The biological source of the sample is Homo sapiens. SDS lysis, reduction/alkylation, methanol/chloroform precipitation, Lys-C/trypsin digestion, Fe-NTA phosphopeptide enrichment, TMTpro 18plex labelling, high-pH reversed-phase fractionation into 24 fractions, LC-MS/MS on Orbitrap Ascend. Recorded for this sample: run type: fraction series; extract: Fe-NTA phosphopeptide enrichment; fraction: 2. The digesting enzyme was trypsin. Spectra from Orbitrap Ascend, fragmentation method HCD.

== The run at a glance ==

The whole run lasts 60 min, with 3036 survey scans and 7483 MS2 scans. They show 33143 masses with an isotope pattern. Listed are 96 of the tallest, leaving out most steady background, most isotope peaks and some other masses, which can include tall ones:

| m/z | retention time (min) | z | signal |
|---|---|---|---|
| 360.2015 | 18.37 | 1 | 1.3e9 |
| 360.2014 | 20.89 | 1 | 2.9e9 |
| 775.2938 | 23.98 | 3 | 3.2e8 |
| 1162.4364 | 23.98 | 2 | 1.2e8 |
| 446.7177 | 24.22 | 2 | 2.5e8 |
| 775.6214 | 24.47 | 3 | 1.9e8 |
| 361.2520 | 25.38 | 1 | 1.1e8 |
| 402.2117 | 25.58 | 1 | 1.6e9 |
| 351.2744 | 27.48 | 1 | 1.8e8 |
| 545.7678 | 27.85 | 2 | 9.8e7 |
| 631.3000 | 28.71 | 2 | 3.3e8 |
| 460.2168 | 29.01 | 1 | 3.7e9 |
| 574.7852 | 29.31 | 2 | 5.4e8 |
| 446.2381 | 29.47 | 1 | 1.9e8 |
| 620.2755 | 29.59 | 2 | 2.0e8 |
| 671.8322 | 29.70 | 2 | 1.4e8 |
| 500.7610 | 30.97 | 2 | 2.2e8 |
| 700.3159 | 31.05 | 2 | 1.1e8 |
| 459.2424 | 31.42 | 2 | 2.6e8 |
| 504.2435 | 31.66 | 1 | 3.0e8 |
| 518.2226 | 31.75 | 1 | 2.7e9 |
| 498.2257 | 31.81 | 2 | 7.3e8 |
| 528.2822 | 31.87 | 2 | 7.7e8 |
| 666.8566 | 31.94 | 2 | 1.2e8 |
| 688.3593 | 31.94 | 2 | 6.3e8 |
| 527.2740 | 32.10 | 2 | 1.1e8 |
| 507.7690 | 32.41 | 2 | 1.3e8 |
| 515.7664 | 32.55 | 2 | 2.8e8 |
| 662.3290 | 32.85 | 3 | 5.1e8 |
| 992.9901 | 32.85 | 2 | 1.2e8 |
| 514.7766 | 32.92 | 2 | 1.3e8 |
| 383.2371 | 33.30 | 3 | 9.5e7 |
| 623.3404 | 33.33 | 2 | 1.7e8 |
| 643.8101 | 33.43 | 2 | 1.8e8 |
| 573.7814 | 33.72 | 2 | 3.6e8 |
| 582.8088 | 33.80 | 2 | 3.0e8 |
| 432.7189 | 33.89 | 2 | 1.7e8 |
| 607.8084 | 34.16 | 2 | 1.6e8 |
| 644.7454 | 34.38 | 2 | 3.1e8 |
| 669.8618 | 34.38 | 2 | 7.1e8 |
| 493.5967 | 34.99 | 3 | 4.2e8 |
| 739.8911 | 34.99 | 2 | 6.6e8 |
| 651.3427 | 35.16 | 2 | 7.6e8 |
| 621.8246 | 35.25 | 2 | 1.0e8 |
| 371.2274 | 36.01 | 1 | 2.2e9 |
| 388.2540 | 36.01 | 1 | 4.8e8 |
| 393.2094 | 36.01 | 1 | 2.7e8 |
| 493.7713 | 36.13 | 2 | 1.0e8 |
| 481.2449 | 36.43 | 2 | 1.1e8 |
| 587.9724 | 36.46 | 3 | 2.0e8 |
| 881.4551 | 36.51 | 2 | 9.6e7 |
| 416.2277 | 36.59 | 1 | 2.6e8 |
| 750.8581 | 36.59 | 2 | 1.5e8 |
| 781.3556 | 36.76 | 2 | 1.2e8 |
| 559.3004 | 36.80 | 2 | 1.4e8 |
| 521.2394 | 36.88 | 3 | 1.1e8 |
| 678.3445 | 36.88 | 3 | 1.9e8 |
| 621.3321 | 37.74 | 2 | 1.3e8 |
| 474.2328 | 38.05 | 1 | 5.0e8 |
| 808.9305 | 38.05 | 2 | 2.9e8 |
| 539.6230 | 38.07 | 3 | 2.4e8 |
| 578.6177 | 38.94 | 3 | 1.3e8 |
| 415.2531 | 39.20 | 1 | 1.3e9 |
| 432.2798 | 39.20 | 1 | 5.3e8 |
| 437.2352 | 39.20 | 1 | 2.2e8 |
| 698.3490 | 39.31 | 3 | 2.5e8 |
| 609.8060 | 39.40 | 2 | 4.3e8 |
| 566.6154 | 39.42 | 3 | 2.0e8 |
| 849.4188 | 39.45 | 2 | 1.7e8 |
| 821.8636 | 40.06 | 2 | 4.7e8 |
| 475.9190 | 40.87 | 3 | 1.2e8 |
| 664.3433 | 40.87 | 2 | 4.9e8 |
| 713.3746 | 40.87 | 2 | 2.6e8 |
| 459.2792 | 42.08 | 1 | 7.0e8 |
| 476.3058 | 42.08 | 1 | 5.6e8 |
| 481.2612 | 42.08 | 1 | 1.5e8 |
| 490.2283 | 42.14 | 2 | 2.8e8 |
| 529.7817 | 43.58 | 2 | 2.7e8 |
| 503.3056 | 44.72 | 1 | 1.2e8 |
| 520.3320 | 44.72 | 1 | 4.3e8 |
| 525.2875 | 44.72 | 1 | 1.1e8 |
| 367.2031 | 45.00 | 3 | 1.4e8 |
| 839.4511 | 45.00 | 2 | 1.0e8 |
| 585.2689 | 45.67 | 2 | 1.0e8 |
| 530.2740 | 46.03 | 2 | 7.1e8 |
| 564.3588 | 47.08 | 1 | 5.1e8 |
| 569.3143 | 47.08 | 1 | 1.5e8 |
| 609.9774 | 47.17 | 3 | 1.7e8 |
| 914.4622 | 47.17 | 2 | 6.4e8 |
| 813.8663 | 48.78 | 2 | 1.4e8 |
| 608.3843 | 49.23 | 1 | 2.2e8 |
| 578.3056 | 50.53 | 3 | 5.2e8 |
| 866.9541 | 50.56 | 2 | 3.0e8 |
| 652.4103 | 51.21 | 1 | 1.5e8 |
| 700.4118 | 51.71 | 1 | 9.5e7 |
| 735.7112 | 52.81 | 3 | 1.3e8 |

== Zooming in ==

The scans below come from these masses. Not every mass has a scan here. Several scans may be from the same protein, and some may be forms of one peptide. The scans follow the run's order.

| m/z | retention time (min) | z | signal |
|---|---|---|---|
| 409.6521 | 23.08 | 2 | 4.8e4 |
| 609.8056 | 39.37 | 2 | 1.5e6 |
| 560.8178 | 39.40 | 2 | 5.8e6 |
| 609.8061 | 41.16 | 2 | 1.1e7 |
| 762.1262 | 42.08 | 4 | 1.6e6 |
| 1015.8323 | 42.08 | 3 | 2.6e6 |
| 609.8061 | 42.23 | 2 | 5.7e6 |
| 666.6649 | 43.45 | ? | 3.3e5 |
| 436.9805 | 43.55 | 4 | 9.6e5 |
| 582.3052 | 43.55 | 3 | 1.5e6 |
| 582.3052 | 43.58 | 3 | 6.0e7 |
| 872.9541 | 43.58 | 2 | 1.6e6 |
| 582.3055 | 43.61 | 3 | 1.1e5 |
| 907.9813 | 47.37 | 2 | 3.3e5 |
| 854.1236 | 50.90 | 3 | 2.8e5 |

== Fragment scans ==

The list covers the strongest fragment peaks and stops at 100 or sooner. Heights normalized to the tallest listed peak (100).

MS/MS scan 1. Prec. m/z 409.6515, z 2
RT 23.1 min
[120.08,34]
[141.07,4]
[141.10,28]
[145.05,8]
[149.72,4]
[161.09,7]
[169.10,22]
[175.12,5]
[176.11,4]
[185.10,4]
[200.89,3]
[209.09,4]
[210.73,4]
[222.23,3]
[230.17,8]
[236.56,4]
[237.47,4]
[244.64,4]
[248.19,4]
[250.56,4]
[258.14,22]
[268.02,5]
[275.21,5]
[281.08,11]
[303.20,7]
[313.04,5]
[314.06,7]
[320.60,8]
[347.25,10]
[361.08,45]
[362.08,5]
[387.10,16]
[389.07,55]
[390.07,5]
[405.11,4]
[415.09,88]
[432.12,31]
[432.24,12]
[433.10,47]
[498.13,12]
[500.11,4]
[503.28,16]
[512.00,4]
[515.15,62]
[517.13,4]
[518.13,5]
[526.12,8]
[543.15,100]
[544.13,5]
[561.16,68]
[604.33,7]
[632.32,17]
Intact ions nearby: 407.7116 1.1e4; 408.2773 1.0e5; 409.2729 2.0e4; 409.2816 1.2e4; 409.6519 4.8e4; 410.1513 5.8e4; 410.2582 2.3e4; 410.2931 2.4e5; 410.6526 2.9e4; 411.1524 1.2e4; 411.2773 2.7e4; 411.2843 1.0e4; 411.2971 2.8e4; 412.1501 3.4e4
Possible sequences: no confident match

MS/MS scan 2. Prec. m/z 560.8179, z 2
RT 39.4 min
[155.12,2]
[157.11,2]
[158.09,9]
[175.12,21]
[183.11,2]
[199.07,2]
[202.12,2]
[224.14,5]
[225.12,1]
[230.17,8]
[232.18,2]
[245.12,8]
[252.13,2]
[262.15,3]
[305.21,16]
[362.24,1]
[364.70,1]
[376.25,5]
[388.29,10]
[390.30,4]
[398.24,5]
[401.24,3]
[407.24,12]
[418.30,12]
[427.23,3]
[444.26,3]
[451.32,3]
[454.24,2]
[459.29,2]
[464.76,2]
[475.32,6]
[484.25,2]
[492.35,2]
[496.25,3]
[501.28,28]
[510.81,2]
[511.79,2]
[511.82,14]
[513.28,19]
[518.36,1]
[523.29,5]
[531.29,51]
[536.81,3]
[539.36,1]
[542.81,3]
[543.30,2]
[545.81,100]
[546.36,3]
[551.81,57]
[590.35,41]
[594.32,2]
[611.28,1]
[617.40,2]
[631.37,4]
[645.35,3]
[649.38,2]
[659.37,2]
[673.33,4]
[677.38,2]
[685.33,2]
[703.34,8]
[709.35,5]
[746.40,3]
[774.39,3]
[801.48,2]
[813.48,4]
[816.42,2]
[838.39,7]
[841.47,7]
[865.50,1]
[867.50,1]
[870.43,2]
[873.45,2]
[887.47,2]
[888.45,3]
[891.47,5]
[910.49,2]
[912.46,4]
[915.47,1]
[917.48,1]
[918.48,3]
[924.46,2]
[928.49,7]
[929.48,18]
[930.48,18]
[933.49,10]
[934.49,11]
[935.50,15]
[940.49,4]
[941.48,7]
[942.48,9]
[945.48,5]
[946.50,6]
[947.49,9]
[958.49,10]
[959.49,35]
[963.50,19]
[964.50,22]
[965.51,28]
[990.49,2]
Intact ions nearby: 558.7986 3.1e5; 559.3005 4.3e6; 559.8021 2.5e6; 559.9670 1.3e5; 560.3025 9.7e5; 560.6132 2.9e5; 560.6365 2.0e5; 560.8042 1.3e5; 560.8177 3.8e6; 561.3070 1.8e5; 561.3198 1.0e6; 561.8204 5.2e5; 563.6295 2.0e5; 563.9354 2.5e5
Possible sequences: {"[TMTpro]-LGDSS[Dehydrated]LSR": "high"}
Annotated peaks: 175.12 y_1; 262.15 y_2; 444.26 y_4; 531.29 y_5; 703.34 y_7; 418.30 b_1; 475.32 b_2; 590.35 b_3; 677.38 b_4; 746.40 b_5; 157.11 y_1-H2O; 158.09 y_1-NH3; 245.12 y_2-NH3; 427.23 y_4-NH3; 513.28 y_5-H2O; 685.33 y_7-H2O; 659.37 b_4-H2O; 841.47 b_6-H2O; 390.30 a_1; 649.38 a_4; 551.81 p-H2O++; 305.21 whole tag

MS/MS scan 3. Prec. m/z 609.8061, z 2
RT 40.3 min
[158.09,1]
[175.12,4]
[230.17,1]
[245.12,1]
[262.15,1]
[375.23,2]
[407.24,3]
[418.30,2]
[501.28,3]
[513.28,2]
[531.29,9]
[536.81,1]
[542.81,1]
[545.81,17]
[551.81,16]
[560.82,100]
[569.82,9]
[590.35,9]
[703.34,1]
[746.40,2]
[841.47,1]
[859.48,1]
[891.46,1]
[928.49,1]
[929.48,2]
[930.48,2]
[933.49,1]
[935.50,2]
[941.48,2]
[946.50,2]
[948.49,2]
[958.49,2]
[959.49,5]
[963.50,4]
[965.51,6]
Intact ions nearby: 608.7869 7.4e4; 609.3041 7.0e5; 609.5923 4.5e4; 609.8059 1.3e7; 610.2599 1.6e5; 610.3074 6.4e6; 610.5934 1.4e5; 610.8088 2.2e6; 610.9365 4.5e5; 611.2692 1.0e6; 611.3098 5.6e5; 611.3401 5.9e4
Against scan 2, the neutral mass is about 97.98 Da heavier. Recurring here: that scan's b_1, b_3, y_1 and y_2.
Possible sequences: {"[TMTpro]-LGDSS[Phospho]LSR": "low", "[TMTpro]-LGDS[Phospho]SLSR": "low"}
The site of the modification is ambiguous.
Annotated peaks for the leading candidate: 175.12 y_1; 262.15 y_2; 375.23 y_3; 418.30 b_1; 590.35 b_3; 158.09 y_1-NH3; 245.12 y_2-NH3; 531.29 y_5-H3PO4; 703.34 y_7-H3PO4; 746.40 b_5-H3PO4; 859.48 b_6-H3PO4; 560.82 p-H3PO4++

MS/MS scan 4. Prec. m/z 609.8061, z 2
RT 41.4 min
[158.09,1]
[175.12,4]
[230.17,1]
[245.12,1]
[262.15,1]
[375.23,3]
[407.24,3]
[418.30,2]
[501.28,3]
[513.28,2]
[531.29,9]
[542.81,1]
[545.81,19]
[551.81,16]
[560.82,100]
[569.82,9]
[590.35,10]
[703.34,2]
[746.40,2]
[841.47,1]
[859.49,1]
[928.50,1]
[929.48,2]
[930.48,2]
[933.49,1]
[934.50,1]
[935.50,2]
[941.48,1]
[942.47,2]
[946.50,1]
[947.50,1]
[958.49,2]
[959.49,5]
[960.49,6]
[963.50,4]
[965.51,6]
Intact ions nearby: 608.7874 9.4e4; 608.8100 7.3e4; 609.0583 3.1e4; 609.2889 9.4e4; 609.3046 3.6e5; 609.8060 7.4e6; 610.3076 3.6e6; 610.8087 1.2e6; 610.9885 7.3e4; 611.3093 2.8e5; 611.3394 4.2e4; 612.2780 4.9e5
Against scan 2, this peptide measures about 97.98 Da heavier. Recurring here: that scan's b_1, b_3, y_1 and y_2.
Possible sequences: {"[TMTpro]-LGDSS[Phospho]LSR": "low", "[TMTpro]-LGDS[Phospho]SLSR": "low"}
The site of the modification is ambiguous.
Annotated peaks for the leading candidate: 175.12 y_1; 262.15 y_2; 375.23 y_3; 418.30 b_1; 590.35 b_3; 158.09 y_1-NH3; 245.12 y_2-NH3; 531.29 y_5-H3PO4; 703.34 y_7-H3PO4; 746.40 b_5-H3PO4; 859.49 b_6-H3PO4; 560.82 p-H3PO4++

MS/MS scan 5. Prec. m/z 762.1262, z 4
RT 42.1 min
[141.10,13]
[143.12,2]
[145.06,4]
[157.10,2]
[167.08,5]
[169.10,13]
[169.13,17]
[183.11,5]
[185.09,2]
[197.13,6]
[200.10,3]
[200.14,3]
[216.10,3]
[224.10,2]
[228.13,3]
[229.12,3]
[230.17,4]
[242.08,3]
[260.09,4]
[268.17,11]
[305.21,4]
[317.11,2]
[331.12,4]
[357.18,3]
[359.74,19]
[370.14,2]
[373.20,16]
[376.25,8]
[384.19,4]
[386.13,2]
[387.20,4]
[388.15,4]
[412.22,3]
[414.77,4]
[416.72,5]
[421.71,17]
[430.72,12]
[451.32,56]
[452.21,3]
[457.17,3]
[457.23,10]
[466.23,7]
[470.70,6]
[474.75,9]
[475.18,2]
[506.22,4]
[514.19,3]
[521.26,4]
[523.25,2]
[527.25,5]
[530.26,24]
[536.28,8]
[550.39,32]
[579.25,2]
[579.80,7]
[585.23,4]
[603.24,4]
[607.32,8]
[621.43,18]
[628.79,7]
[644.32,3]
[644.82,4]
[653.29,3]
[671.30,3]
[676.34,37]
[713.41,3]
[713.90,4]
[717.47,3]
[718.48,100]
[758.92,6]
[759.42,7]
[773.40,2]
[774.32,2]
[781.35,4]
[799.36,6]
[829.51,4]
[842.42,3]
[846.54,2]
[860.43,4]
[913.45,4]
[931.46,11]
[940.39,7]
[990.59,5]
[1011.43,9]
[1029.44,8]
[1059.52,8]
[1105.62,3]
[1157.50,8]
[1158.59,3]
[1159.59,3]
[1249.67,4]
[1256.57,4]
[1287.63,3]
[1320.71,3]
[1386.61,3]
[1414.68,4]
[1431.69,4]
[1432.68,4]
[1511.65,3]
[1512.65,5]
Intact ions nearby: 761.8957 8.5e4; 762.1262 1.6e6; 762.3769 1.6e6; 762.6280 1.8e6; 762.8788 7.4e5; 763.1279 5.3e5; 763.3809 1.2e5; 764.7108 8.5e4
Possible sequences: {"[TMTpro]-AC[Carbamidomethyl]AS[Phospho]PSAQVEGSPVAGSDGSQPAVK[TMTpro]": "very high"}
Annotated peaks: 451.32 y_1; 550.39 y_2; 621.43 y_3; 718.48 y_4; 359.74 y_4++; 846.54 y_5; 990.59 y_7; 1105.62 y_8; 1249.67 y_10; 1320.71 y_11; 758.92 y_13++; 376.25 b_1; 536.28 b_2; 607.32 b_3; 774.32 b_4; 1029.44 b_7; 1157.50 b_8; 1256.57 b_9; 829.51 y_5-NH3; 676.34 b_4-H3PO4; 773.40 b_5-H3PO4; 860.43 b_6-H3PO4; 940.39 b_6-H2O; 931.46 b_7-H3PO4; 1011.43 b_7-H2O; 1059.52 b_8-H3PO4; 1158.59 b_9-H3PO4; 1287.63 b_10-H3PO4; 1431.69 b_12-H3PO4; 1511.65 b_12-H2O; 141.10 int PA-CO; 145.06 int GS; 157.10 int PS-CO; 167.08 int PS-H2O; 169.10 int PA; 169.13 int PV-CO; 185.09 int PS; 197.13 int PV; 200.10 int AQ; 200.14 int QV-CO; 216.10 int SQ; 228.13 int QV; 229.12 int VE; 242.08 int GSD-H2O; 260.09 int GSD; 268.17 int PVA; 317.11 int GSDG; 331.12 int AGSD; 357.18 int QVE; 384.19 int PSAQ; 388.15 int DGSQ; 412.22 int PVAGS; 527.25 int PVAGSD; 305.21 whole tag; 759.42 y_13++ isotope; 1159.59 b_9-H3PO4 isotope; 1432.68 b_12-H3PO4 isotope; 1512.65 b_12-H2O isotope

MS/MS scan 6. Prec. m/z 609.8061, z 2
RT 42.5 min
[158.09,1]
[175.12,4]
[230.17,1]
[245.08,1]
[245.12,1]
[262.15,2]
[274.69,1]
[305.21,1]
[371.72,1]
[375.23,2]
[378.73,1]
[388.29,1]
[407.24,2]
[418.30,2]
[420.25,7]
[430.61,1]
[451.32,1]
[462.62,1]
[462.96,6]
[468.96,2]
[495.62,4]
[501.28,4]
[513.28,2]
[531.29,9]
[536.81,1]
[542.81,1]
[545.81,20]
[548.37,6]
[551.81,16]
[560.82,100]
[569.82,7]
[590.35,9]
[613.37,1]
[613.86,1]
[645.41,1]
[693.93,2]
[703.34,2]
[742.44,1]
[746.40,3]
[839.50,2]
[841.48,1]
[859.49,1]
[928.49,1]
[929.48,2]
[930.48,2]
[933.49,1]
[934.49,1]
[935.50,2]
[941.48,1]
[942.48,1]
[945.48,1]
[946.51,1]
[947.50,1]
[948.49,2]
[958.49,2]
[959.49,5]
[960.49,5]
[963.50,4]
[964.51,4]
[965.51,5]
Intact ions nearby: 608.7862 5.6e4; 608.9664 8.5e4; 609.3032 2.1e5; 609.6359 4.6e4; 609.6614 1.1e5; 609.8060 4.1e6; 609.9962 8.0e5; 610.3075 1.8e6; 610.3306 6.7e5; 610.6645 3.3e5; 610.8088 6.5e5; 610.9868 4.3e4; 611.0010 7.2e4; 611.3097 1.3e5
Possible sequences: {"[TMTpro]-LGDSS[Phospho]LSR": "low", "[TMTpro]-LGDS[Phospho]SLSR": "low"}
The site of the modification is ambiguous.
Annotated peaks for the leading candidate: 175.12 y_1; 262.15 y_2; 375.23 y_3; 418.30 b_1; 590.35 b_3; 158.09 y_1-NH3; 245.12 y_2-NH3; 531.29 y_5-H3PO4; 703.34 y_7-H3PO4; 746.40 b_5-H3PO4; 859.49 b_6-H3PO4; 946.51 b_7-H3PO4; 560.82 p-H3PO4++; 305.21 whole tag

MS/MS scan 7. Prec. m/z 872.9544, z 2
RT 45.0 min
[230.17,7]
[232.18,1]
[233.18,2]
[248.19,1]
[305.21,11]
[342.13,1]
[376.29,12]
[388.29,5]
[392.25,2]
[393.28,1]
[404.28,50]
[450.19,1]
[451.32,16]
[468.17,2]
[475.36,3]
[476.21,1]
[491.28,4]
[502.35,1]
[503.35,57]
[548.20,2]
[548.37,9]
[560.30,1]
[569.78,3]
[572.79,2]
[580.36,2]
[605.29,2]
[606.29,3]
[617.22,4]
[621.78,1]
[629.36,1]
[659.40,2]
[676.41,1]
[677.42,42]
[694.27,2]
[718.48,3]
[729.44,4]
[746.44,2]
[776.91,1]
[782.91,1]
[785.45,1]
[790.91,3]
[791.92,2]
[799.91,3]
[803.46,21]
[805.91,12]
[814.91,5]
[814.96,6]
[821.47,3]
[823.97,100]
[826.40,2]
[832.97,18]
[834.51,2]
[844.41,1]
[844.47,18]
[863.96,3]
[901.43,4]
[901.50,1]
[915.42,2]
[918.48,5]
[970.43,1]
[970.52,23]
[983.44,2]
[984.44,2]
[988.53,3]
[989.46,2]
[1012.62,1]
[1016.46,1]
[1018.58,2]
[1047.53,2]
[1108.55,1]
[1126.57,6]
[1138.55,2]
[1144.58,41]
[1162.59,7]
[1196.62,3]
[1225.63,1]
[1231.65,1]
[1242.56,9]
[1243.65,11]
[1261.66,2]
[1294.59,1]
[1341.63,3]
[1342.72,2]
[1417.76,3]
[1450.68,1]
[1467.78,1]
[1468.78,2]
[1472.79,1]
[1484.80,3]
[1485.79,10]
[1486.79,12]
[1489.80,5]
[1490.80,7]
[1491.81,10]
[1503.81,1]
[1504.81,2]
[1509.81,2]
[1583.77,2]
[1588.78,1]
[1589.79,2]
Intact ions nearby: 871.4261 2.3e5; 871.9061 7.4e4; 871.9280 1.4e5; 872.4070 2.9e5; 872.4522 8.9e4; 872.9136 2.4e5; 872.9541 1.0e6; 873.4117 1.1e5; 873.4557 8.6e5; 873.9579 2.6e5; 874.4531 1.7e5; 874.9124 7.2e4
Possible sequences: {"[TMTpro]-VVPEDGS[Phospho]PEK[TMTpro]": "very high"}
Annotated peaks: 451.32 y_1; 580.36 y_2; 677.42 y_3; 844.41 y_4; 901.43 y_5; 1016.46 y_6; 1242.56 y_8; 621.78 y_8++; 1341.63 y_9; 404.28 b_1; 503.35 b_2; 729.44 b_4; 844.47 b_5; 901.50 b_6; 1294.59 b_9; 659.40 y_3-H2O; 746.44 y_4-H3PO4; 826.40 y_4-H2O; 803.46 y_5-H3PO4; 918.48 y_6-H3PO4; 1047.53 y_7-H3PO4; 1144.58 y_8-H3PO4; 572.79 y_8-H3PO4++; 1243.65 y_9-H3PO4; 970.52 b_7-H3PO4; 1196.62 b_9-H3PO4; 376.29 a_1; 475.36 a_2; 823.97 p-H3PO4++; 342.13 int PED; 305.21 whole tag

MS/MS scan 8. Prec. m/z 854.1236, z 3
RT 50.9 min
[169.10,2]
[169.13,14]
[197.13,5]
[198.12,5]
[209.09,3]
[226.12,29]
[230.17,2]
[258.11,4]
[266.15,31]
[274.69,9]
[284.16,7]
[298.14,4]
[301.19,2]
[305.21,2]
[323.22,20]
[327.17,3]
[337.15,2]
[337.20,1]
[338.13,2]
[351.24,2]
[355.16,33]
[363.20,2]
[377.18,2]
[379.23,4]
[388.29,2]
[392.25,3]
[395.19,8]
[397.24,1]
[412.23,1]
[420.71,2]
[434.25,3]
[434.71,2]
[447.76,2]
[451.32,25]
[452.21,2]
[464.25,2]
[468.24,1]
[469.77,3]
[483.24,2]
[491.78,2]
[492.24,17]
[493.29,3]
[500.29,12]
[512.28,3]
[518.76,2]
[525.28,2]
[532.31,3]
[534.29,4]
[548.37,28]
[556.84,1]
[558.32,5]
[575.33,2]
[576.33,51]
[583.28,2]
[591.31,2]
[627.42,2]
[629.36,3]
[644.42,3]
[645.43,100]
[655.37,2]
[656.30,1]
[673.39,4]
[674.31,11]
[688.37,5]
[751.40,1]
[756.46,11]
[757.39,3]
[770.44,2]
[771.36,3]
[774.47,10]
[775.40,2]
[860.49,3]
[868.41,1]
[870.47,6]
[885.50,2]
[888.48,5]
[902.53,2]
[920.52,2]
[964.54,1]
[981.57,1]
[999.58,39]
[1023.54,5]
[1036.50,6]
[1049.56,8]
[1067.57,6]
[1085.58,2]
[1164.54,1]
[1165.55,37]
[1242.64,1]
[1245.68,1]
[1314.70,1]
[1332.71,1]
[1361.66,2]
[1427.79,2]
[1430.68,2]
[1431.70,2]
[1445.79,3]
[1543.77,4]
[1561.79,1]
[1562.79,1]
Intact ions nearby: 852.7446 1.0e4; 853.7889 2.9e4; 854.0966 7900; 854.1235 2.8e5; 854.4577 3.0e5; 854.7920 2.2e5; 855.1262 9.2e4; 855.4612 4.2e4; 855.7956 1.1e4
Possible sequences: {"[TMTpro]-STT[Phospho]PPPAEPVSLPQEPPK[TMTpro]": "high"}
Annotated peaks: 451.32 y_1; 548.37 y_2; 274.69 y_2++; 645.43 y_3; 323.22 y_3++; 774.47 y_4; 902.53 y_5; 999.58 y_6; 500.29 y_6++; 556.84 y_7++; 392.25 b_1; 493.29 b_2; 674.31 b_3; 771.36 b_4; 868.41 b_5; 1036.50 b_7; 1165.55 b_8; 1361.66 b_10; 1561.79 b_12; 627.42 y_3-H2O; 756.46 y_4-H2O; 885.50 y_5-NH3; 981.57 y_6-H2O; 491.78 y_6-NH3++; 576.33 b_3-H3PO4; 656.30 b_3-H2O; 673.39 b_4-H3PO4; 770.44 b_5-H3PO4; 1067.57 b_8-H3PO4; 1430.68 b_11-H2O; 1543.77 b_12-H2O; 169.10 int PA; 169.13 int PV-CO; 197.13 int PV; 198.12 int PQ-CO; 226.12 int PQ; 258.11 int QE; 266.15 int PPA; 284.16 int PVS; 298.14 int PAE; 337.15 int PQE-H2O; 355.16 int PQE; 363.20 int PPPA; 395.19 int PPAE; 397.24 int PVSL; 452.21 int PQEP; 468.24 int LPQE; 492.24 int PPPAE; 591.31 int PPAEPV; 305.21 whole tag; 1431.70 b_11-H2O isotope; 1562.79 b_12 isotope

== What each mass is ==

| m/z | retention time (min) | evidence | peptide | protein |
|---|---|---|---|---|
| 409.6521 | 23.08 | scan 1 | no label | - |
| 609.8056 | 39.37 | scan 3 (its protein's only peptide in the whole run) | [TMTpro]-LGDSS[Phospho]LSR (site uncertain) | EIF3A (rests on one peptide) |
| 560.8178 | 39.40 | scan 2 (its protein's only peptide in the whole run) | [TMTpro]-LGDSS[Dehydrated]LSR | EIF3A (rests on one peptide) |
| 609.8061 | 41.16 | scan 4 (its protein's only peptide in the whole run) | [TMTpro]-LGDSS[Phospho]LSR (site uncertain) | EIF3A (rests on one peptide) |
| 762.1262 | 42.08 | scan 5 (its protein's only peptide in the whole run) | [TMTpro]-AC[Carbamidomethyl]AS[Phospho]PSAQVEGSPVAGSDGSQPAVK[TMTpro] | LRWD1 (rests on one peptide) |
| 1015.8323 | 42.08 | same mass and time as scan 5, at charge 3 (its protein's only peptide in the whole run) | [TMTpro]-AC[Carbamidomethyl]AS[Phospho]PSAQVEGSPVAGSDGSQPAVK[TMTpro] | LRWD1 (rests on one peptide) |
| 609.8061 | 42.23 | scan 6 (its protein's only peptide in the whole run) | [TMTpro]-LGDSS[Phospho]LSR (site uncertain) | EIF3A (rests on one peptide) |
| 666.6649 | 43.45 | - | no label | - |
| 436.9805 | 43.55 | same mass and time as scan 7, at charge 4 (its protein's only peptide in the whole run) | [TMTpro]-VVPEDGS[Phospho]PEK[TMTpro] | AKAP17A (rests on one peptide) |
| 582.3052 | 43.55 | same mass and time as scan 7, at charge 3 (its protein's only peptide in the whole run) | [TMTpro]-VVPEDGS[Phospho]PEK[TMTpro] | AKAP17A (rests on one peptide) |
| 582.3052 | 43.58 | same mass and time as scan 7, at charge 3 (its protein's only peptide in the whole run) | [TMTpro]-VVPEDGS[Phospho]PEK[TMTpro] | AKAP17A (rests on one peptide) |
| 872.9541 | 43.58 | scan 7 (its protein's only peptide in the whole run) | [TMTpro]-VVPEDGS[Phospho]PEK[TMTpro] | AKAP17A (rests on one peptide) |
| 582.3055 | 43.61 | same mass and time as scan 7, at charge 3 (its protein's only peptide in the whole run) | [TMTpro]-VVPEDGS[Phospho]PEK[TMTpro] | AKAP17A (rests on one peptide) |
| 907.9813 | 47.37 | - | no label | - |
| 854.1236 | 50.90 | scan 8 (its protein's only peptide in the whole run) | [TMTpro]-STT[Phospho]PPPAEPVSLPQEPPK[TMTpro] | G3BP2 (rests on one peptide) |